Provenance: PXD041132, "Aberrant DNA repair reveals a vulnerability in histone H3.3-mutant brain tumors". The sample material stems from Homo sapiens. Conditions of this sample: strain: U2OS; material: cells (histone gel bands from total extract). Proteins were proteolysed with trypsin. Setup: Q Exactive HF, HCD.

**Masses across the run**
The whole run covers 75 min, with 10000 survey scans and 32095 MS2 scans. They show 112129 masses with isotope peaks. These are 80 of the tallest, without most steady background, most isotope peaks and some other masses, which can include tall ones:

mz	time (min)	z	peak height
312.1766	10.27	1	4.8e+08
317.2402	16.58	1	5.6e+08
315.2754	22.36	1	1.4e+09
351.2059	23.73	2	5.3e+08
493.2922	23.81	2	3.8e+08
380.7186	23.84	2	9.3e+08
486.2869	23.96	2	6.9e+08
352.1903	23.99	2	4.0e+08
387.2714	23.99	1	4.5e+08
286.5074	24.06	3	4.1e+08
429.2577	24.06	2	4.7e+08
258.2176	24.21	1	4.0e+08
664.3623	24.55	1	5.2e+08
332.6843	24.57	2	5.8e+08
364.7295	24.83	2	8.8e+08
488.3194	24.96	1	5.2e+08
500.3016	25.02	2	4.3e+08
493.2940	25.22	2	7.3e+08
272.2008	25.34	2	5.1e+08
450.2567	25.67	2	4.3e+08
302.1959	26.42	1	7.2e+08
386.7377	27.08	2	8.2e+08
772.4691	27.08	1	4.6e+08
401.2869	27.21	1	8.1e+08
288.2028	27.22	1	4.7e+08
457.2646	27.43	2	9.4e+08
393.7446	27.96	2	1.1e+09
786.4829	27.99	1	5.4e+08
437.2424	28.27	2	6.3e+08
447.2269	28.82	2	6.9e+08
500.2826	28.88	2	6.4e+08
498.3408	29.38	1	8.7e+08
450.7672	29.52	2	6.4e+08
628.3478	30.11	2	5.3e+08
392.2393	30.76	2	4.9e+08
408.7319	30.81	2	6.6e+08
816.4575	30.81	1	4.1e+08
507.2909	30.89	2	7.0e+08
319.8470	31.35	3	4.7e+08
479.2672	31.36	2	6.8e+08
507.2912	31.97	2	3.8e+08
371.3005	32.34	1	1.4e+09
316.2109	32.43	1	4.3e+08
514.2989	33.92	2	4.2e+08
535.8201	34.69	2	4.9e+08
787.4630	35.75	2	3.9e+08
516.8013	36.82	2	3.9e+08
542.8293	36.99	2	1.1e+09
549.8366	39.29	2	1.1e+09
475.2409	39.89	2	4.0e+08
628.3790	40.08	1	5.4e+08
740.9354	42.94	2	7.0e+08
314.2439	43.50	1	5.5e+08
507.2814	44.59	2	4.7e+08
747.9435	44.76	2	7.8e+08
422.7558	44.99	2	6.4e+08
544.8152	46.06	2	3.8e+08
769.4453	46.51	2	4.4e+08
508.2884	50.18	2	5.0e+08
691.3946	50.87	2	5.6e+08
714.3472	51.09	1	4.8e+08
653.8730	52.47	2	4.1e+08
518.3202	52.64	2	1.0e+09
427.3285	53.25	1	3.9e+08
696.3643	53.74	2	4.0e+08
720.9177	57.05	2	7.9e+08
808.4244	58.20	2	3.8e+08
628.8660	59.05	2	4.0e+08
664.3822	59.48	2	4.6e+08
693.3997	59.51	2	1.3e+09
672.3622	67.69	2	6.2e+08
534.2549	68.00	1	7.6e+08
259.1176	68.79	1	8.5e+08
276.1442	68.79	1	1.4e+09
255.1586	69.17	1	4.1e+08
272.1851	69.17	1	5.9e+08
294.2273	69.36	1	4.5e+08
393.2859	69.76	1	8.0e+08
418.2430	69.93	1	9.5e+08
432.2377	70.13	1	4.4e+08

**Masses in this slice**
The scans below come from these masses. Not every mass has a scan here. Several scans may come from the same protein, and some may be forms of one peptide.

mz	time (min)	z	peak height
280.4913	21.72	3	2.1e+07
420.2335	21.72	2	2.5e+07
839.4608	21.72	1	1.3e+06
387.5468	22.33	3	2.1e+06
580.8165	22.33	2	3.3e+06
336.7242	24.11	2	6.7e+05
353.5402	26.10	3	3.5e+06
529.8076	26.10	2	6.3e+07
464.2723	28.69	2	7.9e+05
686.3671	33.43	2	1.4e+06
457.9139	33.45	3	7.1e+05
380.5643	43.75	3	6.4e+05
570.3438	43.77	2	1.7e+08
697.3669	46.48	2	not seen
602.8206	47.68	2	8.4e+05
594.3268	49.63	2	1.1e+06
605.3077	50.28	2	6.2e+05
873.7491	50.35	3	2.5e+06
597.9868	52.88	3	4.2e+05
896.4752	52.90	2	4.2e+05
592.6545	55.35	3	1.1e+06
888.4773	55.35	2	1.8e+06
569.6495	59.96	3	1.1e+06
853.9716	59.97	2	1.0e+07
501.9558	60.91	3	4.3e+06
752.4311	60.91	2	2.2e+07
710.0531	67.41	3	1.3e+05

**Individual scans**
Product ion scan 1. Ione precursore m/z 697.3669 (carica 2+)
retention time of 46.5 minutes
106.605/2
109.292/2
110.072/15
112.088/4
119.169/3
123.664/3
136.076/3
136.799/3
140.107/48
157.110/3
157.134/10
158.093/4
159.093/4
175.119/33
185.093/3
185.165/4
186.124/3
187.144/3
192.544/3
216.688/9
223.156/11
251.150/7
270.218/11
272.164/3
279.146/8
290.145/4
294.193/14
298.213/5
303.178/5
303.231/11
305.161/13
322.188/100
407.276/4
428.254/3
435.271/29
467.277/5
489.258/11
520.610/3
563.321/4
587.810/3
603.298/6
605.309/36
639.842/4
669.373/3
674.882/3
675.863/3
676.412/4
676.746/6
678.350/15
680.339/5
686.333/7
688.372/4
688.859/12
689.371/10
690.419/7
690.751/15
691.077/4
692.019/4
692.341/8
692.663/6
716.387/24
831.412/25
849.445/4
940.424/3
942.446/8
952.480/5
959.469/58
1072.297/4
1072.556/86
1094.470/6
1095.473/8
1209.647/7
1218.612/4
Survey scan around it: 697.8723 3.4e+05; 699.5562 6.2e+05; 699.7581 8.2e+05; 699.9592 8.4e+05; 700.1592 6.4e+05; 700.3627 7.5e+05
Best match: K[Propionyl]HIQDLNWQR
Match probability: 90%
Other contenders: none in contention
From: Pre-mRNA-splicing factor SPF27 (BCAS2, O75934)
What each peak is:
y1	175.119
y2	303.178
y3	489.258
y4	603.298
y5	716.387
y6	831.412
y7	959.469
y8	1072.556
y9 2+	605.309
b2	322.188
b3	435.271
b5	678.350
y1-H2O	157.110
y1-NH3	158.093
y7-NH3	942.446
b2-NH3	305.161
a1	157.134
a2	294.193
a3	407.276
precursor-H2O 2+	688.372
precursor-NH3 2+	688.859
internal HI-CO	223.156
internal HI	251.150
immonium H	110.072
immonium R-NH3	112.088
immonium W	159.093

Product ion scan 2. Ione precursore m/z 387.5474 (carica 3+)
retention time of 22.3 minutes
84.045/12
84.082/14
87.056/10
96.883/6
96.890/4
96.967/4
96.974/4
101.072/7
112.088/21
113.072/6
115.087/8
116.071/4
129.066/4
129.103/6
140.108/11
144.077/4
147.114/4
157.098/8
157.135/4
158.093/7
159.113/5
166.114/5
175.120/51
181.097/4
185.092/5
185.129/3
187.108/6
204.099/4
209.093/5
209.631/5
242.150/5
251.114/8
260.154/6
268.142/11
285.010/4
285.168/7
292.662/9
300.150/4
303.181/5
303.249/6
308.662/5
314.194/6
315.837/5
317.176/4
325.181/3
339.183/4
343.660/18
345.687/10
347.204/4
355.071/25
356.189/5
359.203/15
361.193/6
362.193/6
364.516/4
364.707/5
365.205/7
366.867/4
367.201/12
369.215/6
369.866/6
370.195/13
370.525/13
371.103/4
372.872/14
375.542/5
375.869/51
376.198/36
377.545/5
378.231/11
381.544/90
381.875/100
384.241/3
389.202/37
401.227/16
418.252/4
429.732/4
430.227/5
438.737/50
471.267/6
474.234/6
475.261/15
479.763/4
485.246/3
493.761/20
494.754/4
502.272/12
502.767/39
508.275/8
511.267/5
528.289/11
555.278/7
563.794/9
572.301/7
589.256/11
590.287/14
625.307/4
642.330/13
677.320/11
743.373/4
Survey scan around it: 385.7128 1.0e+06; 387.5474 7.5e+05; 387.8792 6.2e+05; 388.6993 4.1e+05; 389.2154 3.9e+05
Best match: QRVSGNTSRR
Match probability: 99%
Other contenders: none in contention
From: Heterogeneous nuclear ribonucleoproteins C1/C2 (HNRNPC, P07910)
What each peak is:
y1	175.120
y2 2+	166.114
y3	418.252
y3 2+	209.631
y4 2+	260.154
y5 2+	317.176
y6 2+	345.687
y7 2+	389.202
y8 2+	438.737
b2	285.168
b3	384.241
b4	471.267
b5	528.289
b6	642.330
b9 2+	493.761
y1-NH3	158.093
y2-NH3	314.194
y3-NH3	401.227
y4-NH3	502.272
y5-NH3 2+	308.662
y8-H2O 2+	429.732
y8-NH3 2+	430.227
y9-NH3 2+	508.275
b2-NH3	268.142
b5-NH3	511.267
b6-NH3	625.307
b9-NH3 2+	485.246
a1	101.072
precursor-H2O 3+	381.544
precursor-NH3 3+	381.875
internal VS-CO	159.113
internal VS	187.108
immonium Q-NH3	84.045
immonium N	87.056
immonium R-NH3	112.088

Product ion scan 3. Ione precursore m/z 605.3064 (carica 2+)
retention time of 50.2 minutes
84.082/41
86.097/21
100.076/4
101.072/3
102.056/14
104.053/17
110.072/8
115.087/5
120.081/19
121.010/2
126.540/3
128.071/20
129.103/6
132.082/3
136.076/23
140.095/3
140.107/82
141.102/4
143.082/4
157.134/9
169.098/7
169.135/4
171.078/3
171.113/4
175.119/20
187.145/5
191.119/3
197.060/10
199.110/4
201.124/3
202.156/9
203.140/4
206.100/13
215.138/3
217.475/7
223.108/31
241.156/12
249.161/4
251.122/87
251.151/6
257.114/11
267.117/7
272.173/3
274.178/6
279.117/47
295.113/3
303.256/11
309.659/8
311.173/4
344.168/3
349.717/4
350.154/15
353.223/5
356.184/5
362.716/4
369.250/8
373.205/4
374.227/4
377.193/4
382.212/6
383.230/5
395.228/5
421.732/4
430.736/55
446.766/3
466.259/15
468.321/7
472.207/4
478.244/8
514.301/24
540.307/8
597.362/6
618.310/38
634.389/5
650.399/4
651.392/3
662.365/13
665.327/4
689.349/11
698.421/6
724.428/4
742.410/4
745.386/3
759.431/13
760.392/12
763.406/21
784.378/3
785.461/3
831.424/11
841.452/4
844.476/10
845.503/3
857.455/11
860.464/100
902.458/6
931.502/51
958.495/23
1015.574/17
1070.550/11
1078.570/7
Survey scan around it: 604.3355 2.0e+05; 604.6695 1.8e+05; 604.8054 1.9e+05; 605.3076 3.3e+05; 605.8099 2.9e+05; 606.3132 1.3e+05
Best match: MFAPTK[Lactyl]TWR
Match probability: 70%
Other contenders: something unlisted (30%)
From: Large ribosomal subunit protein uL4 (RPL4, P36578), if the peptide is right
What each peak is:
y1	175.119
y4	662.365
y5	763.406
y5 2+	382.212
y6	860.464
y6 2+	430.736
y7	931.502
y7 2+	466.259
y8	1078.570
b2	279.117
b3	350.154
y5-H2O 2+	373.205
y6-H2O 2+	421.732
a2	251.122
immonium M	104.053
immonium F	120.081

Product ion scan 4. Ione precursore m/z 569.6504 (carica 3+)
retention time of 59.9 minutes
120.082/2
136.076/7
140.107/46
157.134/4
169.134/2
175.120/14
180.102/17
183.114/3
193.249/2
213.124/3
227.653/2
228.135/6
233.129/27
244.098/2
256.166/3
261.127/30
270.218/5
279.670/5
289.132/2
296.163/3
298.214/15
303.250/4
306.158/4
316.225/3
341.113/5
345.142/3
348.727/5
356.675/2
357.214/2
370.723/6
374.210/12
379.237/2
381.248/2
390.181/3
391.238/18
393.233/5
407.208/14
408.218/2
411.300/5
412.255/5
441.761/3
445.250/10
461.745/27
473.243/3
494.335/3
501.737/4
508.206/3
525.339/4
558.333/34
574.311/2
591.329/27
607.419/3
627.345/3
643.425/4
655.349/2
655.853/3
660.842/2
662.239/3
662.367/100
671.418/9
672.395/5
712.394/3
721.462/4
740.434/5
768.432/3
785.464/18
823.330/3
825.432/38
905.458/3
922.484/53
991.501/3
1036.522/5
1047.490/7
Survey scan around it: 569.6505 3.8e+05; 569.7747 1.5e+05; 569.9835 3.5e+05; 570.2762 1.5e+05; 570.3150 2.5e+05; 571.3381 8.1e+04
Best match: IM[Oxidation]LK[Propionyl]LNPYAK[Propionyl]TMR
Match probability: 90%
Other contenders: none in contention
From: Large ribosomal subunit protein uL4 (RPL4, P36578)
What each peak is:
y1	175.120
y2	306.158
y3	407.208
y4	591.329
y5	662.367
y6	825.432
y7	922.484
y7 2+	461.745
y8	1036.522
y10 3+	445.250
b2	261.127
b3	374.210
b4	558.333
b4 2+	279.670
b5	671.418
b6	785.464
b6 2+	393.233
b7 2+	441.761
y2-NH3	289.132
y3-NH3	390.181
y7-NH3	905.458
b4-CH4SO	494.335
b5-CH4SO	607.419
b6-CH4SO	721.462
b6-NH3	768.432
a2	233.129
a5	643.425
internal LN	228.135
internal AK[Propionyl]	256.166
internal LK[Propionyl]-CO	270.218
internal LK[Propionyl]	298.214
internal AK[Propionyl]T	357.214
internal LK[Propionyl]L	411.300
internal K[Propionyl]LN	412.255
internal LK[Propionyl]LN	525.339
immonium Y	136.076

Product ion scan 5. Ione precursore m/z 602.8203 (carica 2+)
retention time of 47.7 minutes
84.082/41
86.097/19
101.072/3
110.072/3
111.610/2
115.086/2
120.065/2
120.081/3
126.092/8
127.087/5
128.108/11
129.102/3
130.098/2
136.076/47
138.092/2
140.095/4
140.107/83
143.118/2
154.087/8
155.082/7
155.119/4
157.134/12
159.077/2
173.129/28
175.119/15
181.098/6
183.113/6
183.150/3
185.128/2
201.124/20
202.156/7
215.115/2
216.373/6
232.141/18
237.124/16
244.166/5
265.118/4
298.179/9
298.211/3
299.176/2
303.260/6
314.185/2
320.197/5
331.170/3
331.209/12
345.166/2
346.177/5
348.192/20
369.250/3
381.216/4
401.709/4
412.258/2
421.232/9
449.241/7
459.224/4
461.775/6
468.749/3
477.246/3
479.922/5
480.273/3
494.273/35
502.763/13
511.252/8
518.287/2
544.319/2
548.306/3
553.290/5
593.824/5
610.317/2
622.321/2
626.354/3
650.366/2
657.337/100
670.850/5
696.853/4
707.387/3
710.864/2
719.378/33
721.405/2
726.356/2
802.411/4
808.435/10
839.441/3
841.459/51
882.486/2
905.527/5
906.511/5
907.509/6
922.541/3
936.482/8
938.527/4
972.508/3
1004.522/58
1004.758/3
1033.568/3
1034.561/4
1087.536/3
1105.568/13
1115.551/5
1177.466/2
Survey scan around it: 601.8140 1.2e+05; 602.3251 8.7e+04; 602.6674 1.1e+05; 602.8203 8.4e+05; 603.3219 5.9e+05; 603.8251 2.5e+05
Best match: VTYK[Propionyl]YYVGR
Match probability: 90%
Other contenders: none in contention
From: PCI domain-containing protein 2 (PCID2, Q5JVF3)
What each peak is:
y1	175.119
y2	232.141
y3	331.209
y4	494.273
y5	657.337
y6	841.459
y6 2+	421.232
y7	1004.522
y7 2+	502.763
y8	1105.568
y8 2+	553.290
b2	201.124
b4	548.306
y2-NH3	215.115
y3-NH3	314.185
y4-NH3	477.246
b2-H2O	183.113
b3-H2O	346.177
a2	173.129
internal TY-CO	237.124
internal TY	265.118
internal YK[Propionyl]-CO	320.197
internal YK[Propionyl]	348.192
internal TYK[Propionyl]	449.241
internal YK[Propionyl]Y	511.252
immonium Y	136.076

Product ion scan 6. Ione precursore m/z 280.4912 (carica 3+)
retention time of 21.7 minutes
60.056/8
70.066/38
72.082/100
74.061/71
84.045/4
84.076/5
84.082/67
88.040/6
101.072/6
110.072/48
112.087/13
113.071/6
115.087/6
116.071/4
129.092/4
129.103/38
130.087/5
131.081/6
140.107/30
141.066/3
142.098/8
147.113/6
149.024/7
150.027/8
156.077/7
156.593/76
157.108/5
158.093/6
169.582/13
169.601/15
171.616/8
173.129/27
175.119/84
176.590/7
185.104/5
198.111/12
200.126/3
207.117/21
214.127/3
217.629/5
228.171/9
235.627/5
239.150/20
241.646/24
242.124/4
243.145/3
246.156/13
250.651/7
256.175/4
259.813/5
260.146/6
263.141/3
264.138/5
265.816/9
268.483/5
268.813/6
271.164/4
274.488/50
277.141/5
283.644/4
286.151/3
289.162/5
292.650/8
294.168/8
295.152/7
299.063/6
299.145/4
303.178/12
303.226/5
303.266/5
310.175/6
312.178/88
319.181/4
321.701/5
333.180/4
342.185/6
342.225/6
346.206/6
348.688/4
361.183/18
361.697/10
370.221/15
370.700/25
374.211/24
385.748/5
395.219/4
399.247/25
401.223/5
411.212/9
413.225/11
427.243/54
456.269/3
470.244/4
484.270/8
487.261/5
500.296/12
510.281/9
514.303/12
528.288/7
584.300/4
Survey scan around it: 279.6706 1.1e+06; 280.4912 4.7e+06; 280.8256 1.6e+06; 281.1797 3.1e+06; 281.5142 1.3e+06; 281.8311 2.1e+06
Best match: VRGGGTHR
Match probability: 99%
Other contenders: none in contention
From: Large ribosomal subunit protein uL4 (RPL4, P36578)
What each peak is:
y1	175.119
y2	312.178
y2 2+	156.593
y3	413.225
y3 2+	207.117
y4	470.244
y4 2+	235.627
y5 2+	264.138
y6	584.300
y6 2+	292.650
y7 2+	370.700
b2	256.175
b4	370.221
b5	427.243
b5 2+	214.127
b6	528.288
b7 2+	333.180
y1-H2O	157.108
y1-NH3	158.093
y2-H2O	294.168
y2-NH3	295.152
y3-H2O	395.219
y3-H2O 2+	198.111
y6-H2O 2+	283.644
y7-H2O 2+	361.697
b2-NH3	239.150
b6-H2O	510.281
a4	342.225
a5	399.247
a6	500.296
precursor-H2O 3+	274.488
immonium V	72.082
immonium T	74.061
immonium H	110.072
immonium R-NH3	112.087

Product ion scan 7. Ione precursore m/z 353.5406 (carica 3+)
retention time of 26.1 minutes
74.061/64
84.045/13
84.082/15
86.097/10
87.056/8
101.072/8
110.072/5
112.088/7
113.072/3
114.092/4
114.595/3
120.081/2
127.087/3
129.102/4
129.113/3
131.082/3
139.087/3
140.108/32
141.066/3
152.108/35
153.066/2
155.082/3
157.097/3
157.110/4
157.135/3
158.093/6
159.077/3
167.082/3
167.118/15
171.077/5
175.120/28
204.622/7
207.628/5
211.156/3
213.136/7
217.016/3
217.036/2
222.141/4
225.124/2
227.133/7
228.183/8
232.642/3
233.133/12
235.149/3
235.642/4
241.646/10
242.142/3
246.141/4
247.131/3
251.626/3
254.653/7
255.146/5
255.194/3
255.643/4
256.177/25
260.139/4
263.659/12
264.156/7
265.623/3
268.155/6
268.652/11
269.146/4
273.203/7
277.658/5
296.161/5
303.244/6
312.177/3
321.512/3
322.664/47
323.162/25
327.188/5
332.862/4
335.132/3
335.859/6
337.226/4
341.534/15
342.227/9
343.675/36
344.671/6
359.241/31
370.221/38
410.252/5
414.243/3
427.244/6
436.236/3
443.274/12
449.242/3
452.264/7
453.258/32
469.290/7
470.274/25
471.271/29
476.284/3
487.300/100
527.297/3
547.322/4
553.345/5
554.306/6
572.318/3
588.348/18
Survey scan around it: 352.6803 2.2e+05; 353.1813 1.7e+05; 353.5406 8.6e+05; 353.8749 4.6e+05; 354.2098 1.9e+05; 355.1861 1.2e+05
Best match: RVNTTQK[Propionyl]R
Match probability: 90%
Other contenders: none in contention
From: Large ribosomal subunit protein uL4 (RPL4, P36578)
What each peak is:
y1	175.120
y2	359.241
y3	487.300
y4	588.348
b2	256.177
b3	370.221
b4	471.271
b5	572.318
y1-H2O	157.110
y1-NH3	158.093
y3-H2O	469.290
y3-NH3	470.274
y3-NH3 2+	235.642
b2-NH3 2+	120.081
b4-H2O	453.258
b4-H2O 2+	227.133
b5-H2O	554.306
b5-H2O 2+	277.658
a1	129.113
a2	228.183
a3	342.227
a4	443.274
immonium T	74.061
immonium Q-NH3	84.045
immonium N	87.056
immonium Q	101.072
immonium R-NH3	112.088

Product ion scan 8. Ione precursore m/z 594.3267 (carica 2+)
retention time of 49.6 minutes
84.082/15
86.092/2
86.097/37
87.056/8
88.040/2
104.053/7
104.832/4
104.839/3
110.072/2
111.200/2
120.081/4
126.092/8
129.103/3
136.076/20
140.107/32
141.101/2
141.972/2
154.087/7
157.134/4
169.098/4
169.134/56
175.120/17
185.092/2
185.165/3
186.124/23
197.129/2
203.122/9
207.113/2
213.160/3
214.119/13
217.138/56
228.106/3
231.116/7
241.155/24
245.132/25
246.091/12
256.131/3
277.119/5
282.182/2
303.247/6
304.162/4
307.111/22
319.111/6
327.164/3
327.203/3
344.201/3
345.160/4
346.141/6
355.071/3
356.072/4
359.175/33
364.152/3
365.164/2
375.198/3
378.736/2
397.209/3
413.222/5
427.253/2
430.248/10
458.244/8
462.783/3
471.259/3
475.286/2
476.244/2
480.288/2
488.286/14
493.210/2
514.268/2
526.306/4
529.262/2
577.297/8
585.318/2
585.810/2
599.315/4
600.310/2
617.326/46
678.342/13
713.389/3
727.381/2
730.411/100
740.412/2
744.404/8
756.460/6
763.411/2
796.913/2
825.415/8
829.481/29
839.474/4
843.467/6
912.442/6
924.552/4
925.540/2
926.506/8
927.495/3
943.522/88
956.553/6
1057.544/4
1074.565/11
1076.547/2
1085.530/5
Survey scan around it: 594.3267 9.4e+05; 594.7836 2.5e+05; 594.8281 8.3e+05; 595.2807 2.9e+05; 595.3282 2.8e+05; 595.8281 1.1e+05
Best match: LMNVIEK[Propionyl]ER
Match probability: 90%
Other contenders: none in contention
From: Replication factor C subunit 2 (RFC2, P35250)
What each peak is:
y1	175.120
y2	304.162
y3	488.286
y4	617.326
y5	730.411
y6	829.481
y7	943.522
y8	1074.565
b2	245.132
b3	359.175
b4	458.244
y3-NH3	471.259
y4-H2O	599.315
y5-NH3	713.389
y8-NH3	1057.544
a2	217.138
a4	430.248
precursor-H2O 2+	585.318
precursor-NH3 2+	585.810
internal VI-CO	185.165
internal NV-CO	186.124
internal VI	213.160
internal NV	214.119
internal MN	246.091
internal NVI	327.203
internal MNV	345.160
internal IEK[Propionyl]	427.253
immonium L/I	86.097
immonium N	87.056
immonium M	104.053

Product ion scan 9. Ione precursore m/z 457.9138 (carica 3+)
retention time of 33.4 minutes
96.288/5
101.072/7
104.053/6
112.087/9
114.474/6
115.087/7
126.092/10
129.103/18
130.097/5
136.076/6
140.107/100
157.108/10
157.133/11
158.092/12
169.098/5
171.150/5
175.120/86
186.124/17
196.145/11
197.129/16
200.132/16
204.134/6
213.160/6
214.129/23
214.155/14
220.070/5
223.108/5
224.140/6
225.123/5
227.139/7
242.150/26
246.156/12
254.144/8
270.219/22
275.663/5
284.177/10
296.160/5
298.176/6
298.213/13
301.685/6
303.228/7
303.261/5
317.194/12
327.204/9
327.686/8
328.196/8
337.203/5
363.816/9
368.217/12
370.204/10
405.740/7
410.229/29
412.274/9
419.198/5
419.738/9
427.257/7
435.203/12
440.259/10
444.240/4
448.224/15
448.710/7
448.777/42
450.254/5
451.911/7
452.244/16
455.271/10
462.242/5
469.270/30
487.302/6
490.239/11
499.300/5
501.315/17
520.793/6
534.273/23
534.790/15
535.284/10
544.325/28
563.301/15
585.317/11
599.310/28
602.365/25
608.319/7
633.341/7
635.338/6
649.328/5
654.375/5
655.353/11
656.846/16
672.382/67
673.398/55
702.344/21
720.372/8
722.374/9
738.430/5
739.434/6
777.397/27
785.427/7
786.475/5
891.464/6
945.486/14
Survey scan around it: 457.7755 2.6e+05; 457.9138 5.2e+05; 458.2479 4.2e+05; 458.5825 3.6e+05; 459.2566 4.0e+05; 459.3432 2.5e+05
Best match: RRNPAGSVVMER
Match probability: 99%
Other contenders: none in contention
From: Pyridoxal kinase (PDXK, O00764)
What each peak is:
y1	175.120
y3	435.203
y4	534.273
y5	633.341
y6	720.372
y7	777.397
y9	945.486
y11 2+	608.319
b2 2+	157.108
b3	427.257
b3 2+	214.129
b5 2+	298.176
b7 2+	370.204
b8 2+	419.738
b9 2+	469.270
b10 2+	534.790
b11 2+	599.310
y1-NH3	158.092
b3-NH3	410.229
b4-NH3 2+	254.144
b6-NH3	635.338
b7-NH3	722.374
precursor-H2O 3+	451.911
precursor-NH3 3+	452.244
immonium M	104.053
immonium R-NH3	112.087

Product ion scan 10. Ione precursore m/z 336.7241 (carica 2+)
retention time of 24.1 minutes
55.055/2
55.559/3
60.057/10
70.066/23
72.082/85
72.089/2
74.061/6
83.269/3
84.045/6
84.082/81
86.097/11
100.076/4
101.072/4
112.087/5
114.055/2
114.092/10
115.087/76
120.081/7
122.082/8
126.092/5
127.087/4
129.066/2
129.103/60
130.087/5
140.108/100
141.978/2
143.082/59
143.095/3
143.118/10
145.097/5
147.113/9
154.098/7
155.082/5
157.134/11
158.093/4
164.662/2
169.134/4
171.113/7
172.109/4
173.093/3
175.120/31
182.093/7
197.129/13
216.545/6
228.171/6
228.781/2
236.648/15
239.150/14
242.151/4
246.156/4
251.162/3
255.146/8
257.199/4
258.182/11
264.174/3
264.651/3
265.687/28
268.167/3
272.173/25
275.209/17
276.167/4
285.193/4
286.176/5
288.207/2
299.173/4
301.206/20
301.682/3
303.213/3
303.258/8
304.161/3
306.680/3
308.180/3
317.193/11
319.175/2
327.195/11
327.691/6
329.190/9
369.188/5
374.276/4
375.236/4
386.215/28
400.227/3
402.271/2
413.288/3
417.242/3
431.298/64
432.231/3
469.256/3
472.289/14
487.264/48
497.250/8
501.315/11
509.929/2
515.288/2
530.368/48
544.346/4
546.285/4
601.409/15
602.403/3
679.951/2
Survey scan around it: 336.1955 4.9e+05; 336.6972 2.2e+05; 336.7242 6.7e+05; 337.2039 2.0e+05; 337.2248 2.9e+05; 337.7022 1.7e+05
Best match: AAVGVKK
Match probability: 90%
Other contenders: none in contention
From: Large ribosomal subunit protein uL4 (RPL4, P36578)
What each peak is:
y1	147.113
y2	275.209
y3	374.276
y4	431.298
y5	530.368
y5 2+	265.687
y6	601.409
y6 2+	301.206
b2	143.082
b3	242.151
b4	299.173
y1-H2O	129.103
y1-NH3	130.087
y2-H2O	257.199
y2-NH3	258.182
y4-H2O	413.288
a2	115.087
internal GVK	285.193
immonium V	72.082
immonium K-NH3	84.082

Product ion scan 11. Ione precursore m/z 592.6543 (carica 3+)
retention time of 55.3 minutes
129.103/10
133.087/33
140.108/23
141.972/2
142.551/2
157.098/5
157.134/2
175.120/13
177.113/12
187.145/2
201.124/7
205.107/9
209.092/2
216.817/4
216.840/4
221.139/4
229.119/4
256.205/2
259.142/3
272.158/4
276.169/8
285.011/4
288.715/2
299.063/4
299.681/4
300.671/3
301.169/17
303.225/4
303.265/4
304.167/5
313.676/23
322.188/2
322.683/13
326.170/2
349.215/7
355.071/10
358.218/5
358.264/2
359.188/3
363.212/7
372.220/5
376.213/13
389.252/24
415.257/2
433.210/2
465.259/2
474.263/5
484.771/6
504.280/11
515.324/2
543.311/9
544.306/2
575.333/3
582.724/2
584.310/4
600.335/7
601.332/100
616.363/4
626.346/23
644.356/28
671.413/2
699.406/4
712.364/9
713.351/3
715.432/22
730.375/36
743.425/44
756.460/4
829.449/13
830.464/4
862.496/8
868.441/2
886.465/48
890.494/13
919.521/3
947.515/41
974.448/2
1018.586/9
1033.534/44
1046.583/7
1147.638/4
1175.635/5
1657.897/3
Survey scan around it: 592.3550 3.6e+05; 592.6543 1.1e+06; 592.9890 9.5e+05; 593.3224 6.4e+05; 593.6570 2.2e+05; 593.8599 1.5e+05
Best match: RAMK[Propionyl]TVFGVEPDLTR
Match probability: 90%
Other contenders: none in contention
From: Cytosolic non-specific dipeptidase (CNDP2, Q96KP4)
What each peak is:
y1	175.120
y2	276.169
y3	389.252
y4	504.280
y5	601.332
y5 2+	301.169
y6	730.375
y7	829.449
y8	886.465
y9	1033.534
b3	359.188
b4	543.311
b4 2+	272.158
b5	644.356
b5 2+	322.683
b6	743.425
b6 2+	372.220
b7	890.494
b8	947.515
b8 2+	474.263
b9	1046.583
b10	1175.635
y2-NH3	259.142
y5-NH3	584.310
y6-H2O	712.364
y6-NH3	713.351
b5-H2O	626.346
b5-H2O 2+	313.676
b6-H2O 2+	363.212
b8-H2O 2+	465.259
a5	616.363
a6	715.432
a7	862.496
a8	919.521
a9	1018.586
a10	1147.638
internal GV-CO	129.103
internal GV	157.098
internal TV	201.124
internal VE	229.119
internal VFG	304.167
internal VEP	326.170
internal FGVE	433.210

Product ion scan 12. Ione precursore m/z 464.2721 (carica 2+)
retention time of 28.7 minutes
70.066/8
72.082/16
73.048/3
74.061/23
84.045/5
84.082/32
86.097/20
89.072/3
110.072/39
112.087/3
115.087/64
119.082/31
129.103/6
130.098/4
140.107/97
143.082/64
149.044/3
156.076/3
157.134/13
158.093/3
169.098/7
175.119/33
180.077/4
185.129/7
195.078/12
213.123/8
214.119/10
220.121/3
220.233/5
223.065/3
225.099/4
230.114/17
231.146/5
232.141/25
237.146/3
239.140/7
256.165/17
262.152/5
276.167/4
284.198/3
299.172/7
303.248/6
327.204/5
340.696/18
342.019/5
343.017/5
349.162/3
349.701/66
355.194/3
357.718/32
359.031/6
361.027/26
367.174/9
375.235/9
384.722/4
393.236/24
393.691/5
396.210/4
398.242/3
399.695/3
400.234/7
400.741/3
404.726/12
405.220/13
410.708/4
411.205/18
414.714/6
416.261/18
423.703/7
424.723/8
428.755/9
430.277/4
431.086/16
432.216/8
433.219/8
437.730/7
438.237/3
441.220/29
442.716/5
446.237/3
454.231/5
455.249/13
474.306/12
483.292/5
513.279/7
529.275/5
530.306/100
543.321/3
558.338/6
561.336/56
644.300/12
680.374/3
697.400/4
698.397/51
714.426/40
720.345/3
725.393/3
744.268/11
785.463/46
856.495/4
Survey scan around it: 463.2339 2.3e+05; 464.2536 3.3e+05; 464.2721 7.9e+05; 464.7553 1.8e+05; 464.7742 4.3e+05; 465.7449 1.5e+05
Best match: AAAK[Propionyl]NK[Propionyl]GR
Match probability: 90%
Other contenders: none in contention
From: Nucleolar protein 56 (NOP56, O00567)
What each peak is:
y1	175.119
y2	232.141
y3	416.261
y4	530.306
y5	714.426
y5 2+	357.718
y6	785.463
y6 2+	393.236
y7	856.495
y7 2+	428.755
b2	143.082
b3	214.119
b4	398.242
y1-NH3	158.093
y4-NH3	513.279
y5-NH3	697.400
y6-NH3 2+	384.722
a2	115.087
internal AAK[Propionyl]	327.204
internal K[Propionyl]NK[Propionyl]	483.292
immonium R-NH3	112.087

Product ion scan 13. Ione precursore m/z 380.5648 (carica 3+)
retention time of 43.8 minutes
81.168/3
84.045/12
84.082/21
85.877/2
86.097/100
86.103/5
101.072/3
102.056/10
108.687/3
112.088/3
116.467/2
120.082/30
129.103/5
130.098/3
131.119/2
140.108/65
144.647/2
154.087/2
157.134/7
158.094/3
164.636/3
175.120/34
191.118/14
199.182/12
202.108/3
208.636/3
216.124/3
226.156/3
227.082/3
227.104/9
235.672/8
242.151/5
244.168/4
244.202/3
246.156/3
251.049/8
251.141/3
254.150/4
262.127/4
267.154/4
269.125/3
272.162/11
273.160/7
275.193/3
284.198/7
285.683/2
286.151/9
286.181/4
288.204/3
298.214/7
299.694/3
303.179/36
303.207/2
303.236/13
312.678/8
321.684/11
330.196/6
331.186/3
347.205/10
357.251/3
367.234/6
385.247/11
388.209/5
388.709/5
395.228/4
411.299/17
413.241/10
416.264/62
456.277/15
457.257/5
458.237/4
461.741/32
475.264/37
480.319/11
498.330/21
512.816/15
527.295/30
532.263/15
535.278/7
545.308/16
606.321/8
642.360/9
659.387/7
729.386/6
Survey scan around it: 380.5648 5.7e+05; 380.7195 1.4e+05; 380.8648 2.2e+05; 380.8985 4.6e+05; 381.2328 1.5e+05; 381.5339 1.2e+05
Best match: ILK[Propionyl]SPEIQR
Match probability: 90%
Other contenders: none in contention
From: Large ribosomal subunit protein uL4 (RPL4, P36578)
What each peak is:
y1	175.120
y2	303.179
y3	416.264
y3 2+	208.636
y4	545.308
y4 2+	273.160
y5	642.360
y5 2+	321.684
y6	729.386
y7 2+	457.257
b3	411.299
b4	498.330
y1-NH3	158.094
y2-NH3	286.151
y4-H2O	527.295
y5-H2O 2+	312.678
b4-H2O	480.319
a2	199.182
internal PE	227.104
internal IQ	242.151
internal K[Propionyl]S-CO	244.168
internal K[Propionyl]S-H2O	254.150
internal K[Propionyl]S	272.162
internal LK[Propionyl]	298.214
internal LK[Propionyl]S-H2O	367.234
internal LK[Propionyl]S	385.247
immonium E-H2O	84.045
immonium L/I	86.097
immonium Q	101.072
immonium E	102.056
immonium R-NH3	112.088

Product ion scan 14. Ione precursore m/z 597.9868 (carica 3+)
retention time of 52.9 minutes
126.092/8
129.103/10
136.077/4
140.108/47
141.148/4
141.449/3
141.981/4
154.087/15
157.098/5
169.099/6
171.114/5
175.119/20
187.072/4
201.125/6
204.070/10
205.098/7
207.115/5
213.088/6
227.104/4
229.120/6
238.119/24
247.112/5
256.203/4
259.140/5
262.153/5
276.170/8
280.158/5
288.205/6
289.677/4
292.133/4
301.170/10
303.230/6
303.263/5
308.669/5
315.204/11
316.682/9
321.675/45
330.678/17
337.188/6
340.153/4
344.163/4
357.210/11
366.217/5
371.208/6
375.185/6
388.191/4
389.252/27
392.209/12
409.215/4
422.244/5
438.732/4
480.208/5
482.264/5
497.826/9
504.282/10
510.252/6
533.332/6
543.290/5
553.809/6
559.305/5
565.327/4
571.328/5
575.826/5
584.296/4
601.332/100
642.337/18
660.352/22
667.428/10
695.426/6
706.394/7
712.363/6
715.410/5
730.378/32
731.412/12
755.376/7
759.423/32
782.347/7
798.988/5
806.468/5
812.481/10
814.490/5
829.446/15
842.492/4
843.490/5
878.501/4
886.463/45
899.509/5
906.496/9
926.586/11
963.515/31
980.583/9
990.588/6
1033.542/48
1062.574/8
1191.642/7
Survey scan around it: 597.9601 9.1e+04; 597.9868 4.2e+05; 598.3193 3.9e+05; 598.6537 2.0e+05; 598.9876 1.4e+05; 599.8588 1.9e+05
Relative to scan 11, the neutral mass is about 16.00 Da heavier. The peaks in common include scan 11's y3, y4, y5, y5 2+, y6, y7, y8 and y9. Shifted by that mass, divided by the ion's charge: that scan's b3 to 375.185, b4 to 559.305, b4 2+ to 280.158, b5 to 660.352, b5 2+ to 330.678.
Best match: RAM[Oxidation]K[Propionyl]TVFGVEPDLTR
Match probability: 90%
Other contenders: none in contention
From: Cytosolic non-specific dipeptidase (CNDP2, Q96KP4)
What each peak is:
y1	175.119
y2	276.170
y3	389.252
y4	504.282
y5	601.332
y5 2+	301.170
y6	730.378
y7	829.446
y8	886.463
y9	1033.542
b3	375.185
b4	559.305
b4 2+	280.158
b5	660.352
b5 2+	330.678
b6	759.423
b7	906.496
b8	963.515
b8 2+	482.264
b9	1062.574
b10	1191.642
y2-NH3	259.140
y5-NH3	584.296
y6-H2O	712.363
b5-H2O	642.337
b5-H2O 2+	321.675
b6-CH4SO	695.426
b6-H2O 2+	371.208
b7-CH4SO	842.492
b8-CH4SO	899.509
a7	878.501
internal GV-CO	129.103
internal GV	157.098
internal TV	201.125
internal FG	205.098
internal PD	213.088
internal EP	227.104
internal VE	229.120
b7-CH4SO isotope	843.490

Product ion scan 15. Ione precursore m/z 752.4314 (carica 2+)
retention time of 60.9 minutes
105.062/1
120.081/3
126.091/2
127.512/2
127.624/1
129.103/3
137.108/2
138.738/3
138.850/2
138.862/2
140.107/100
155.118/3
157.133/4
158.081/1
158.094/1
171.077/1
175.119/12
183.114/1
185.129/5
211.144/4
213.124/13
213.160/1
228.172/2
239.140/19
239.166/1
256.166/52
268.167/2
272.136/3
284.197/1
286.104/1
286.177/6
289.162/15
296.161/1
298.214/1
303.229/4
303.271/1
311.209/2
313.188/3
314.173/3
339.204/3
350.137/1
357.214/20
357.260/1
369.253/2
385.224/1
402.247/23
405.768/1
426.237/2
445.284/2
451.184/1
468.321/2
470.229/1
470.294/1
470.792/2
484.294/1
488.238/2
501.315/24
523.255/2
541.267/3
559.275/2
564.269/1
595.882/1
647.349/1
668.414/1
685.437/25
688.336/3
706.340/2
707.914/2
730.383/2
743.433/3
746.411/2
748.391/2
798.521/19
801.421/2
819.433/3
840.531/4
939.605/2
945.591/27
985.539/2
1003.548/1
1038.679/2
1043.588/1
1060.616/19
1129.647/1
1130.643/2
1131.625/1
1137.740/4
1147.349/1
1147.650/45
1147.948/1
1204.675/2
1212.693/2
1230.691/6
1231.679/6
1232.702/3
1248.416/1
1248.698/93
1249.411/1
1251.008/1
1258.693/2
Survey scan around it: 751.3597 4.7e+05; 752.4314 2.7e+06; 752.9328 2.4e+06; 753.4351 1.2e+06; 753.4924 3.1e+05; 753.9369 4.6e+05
Best match: AK[Propionyl]TSDFLK[Propionyl]VLNR
Match probability: 90%
Other contenders: none in contention
From: Actin-related protein 2/3 complex subunit 2 (ARPC2, O15144)
What each peak is:
y1	175.119
y2	289.162
y3	402.247
y4	501.315
y5	685.437
y6	798.521
y7	945.591
y8	1060.616
y9	1147.650
y10	1248.698
b2	256.166
b3	357.214
b5	559.275
b6	706.340
b7	819.433
b8	1003.548
y1-NH3	158.094
y2-NH3	272.136
y3-NH3	385.224
y4-NH3	484.294
y5-NH3	668.414
y8-NH3	1043.588
y9-H2O	1129.647
y10-H2O	1230.691
y10-NH3	1231.679
y11-H2O 2+	707.914
b2-NH3	239.140
b3-H2O	339.204
b4-H2O	426.237
b5-H2O	541.267
b6-H2O	688.336
b7-H2O	801.421
b8-H2O	985.539
a2	228.172
precursor-H2O 2+	743.433
internal VL	213.160
internal K[Propionyl]T-H2O	268.167
internal K[Propionyl]V	284.197
internal K[Propionyl]T	286.177
internal LK[Propionyl]	298.214
internal SDF	350.137
internal FLK[Propionyl]	445.284
internal TSDF	451.184
internal K[Propionyl]TSD	488.238
immonium F	120.081

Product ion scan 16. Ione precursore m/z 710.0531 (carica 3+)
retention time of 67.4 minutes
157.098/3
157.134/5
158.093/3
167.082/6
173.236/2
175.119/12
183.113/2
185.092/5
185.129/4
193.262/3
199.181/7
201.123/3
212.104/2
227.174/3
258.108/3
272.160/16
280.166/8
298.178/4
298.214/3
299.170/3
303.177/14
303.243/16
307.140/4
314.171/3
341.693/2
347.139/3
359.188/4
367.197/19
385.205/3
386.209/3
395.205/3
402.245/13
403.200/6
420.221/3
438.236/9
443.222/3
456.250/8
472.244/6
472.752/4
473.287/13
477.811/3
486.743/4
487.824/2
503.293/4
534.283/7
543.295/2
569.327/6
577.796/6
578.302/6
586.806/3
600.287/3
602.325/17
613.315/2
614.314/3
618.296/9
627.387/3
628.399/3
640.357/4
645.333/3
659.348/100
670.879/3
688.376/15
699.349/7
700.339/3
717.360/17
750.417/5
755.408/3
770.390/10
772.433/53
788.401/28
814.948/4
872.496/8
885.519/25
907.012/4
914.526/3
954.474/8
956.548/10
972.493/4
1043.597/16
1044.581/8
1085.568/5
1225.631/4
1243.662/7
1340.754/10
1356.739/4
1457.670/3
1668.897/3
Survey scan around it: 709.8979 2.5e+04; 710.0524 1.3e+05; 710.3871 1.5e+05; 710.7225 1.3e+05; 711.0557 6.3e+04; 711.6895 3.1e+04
Best match: SK[Propionyl]MSQVAPSLSALIGEAVGAR
Match probability: 85%
Other contenders: something unlisted (15%)
From: Nucleolar protein 56 (NOP56, O00567)
What each peak is:
y1	175.119
y3	303.177
y4	402.245
y5	473.287
y6	602.325
y7	659.348
y8	772.433
y9	885.519
y10	956.548
y11	1043.597
y14	1340.754
y14 2+	670.879
b2	272.160
b3	403.200
b5	618.296
b6	717.360
b6 2+	359.188
b7	788.401
b8 2+	443.222
b9	972.493
b9 2+	486.743
b10	1085.568
b10 2+	543.295
b11 2+	586.806
b13	1356.739
y1-NH3	158.093
y5-NH3	456.250
y8-NH3	755.408
b5-H2O	600.287
b6-H2O	699.349
b6-NH3	700.339
b7-H2O	770.390
b9-H2O	954.474
b10-H2O 2+	534.283
b11-H2O 2+	577.796
b12-H2O	1225.631
b12-H2O 2+	613.315
internal VG	157.098
internal AL-CO	157.134
internal PS-H2O	167.082
internal SL-H2O	183.113
internal PS	185.092
internal AL	185.129
internal LI-CO	199.181
internal SL	201.123
internal LI	227.174
internal GEA	258.108
internal PSL-H2O	280.166
internal PSL	298.178
internal ALI	298.214
internal QVA	299.170
internal MSQ	347.139
internal PSLSAL	569.327
b11-H2O 2+ isotope	578.302

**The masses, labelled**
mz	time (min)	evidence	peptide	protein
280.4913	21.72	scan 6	VRGGGTHR	RPL4
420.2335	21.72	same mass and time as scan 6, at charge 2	VRGGGTHR	RPL4
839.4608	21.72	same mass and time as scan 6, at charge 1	VRGGGTHR	RPL4
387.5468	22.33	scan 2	QRVSGNTSRR	HNRNPC
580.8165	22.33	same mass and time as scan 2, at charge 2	QRVSGNTSRR	HNRNPC
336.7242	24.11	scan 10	AAVGVKK	RPL4
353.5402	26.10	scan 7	RVNTTQK[Propionyl]R	RPL4
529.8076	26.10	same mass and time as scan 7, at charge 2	RVNTTQK[Propionyl]R	RPL4
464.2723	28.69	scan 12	AAAK[Propionyl]NK[Propionyl]GR	NOP56
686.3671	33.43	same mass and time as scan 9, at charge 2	RRNPAGSVVMER	PDXK
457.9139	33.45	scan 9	RRNPAGSVVMER	PDXK
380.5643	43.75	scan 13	ILK[Propionyl]SPEIQR	RPL4
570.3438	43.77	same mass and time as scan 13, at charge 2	ILK[Propionyl]SPEIQR	RPL4
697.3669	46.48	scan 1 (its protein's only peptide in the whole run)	K[Propionyl]HIQDLNWQR	BCAS2 (rests on one peptide)
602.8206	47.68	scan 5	VTYK[Propionyl]YYVGR	PCID2
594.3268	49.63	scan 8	LMNVIEK[Propionyl]ER	RFC2
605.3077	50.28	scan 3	MFAPTK[Lactyl]TWR (uncertain)	RPL4, if the peptide is right
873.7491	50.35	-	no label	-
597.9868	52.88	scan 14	RAM[Oxidation]K[Propionyl]TVFGVEPDLTR	CNDP2
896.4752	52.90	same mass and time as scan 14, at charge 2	RAM[Oxidation]K[Propionyl]TVFGVEPDLTR	CNDP2
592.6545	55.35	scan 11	RAMK[Propionyl]TVFGVEPDLTR	CNDP2
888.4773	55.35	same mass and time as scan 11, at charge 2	RAMK[Propionyl]TVFGVEPDLTR	CNDP2
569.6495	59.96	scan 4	IM[Oxidation]LK[Propionyl]LNPYAK[Propionyl]TMR	RPL4
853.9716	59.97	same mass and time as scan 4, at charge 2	IM[Oxidation]LK[Propionyl]LNPYAK[Propionyl]TMR	RPL4
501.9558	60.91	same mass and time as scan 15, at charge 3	AK[Propionyl]TSDFLK[Propionyl]VLNR	ARPC2
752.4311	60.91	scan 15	AK[Propionyl]TSDFLK[Propionyl]VLNR	ARPC2
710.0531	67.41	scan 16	SK[Propionyl]MSQVAPSLSALIGEAVGAR	NOP56

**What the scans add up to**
- Scans 4, 6, 7, 10 and 13: 5 peptides of Large ribosomal subunit protein uL4 (RPL4, P36578). These scans cover residues 79-86, 114-121, 292-300, 324-336 and 385-391 of its 427 residues. Scan 3 may belong here too.
- Scans 12 and 16: 2 peptides of Nucleolar protein 56 (NOP56, O00567). These scans cover residues 287-307 and 360-367 of its 594 residues.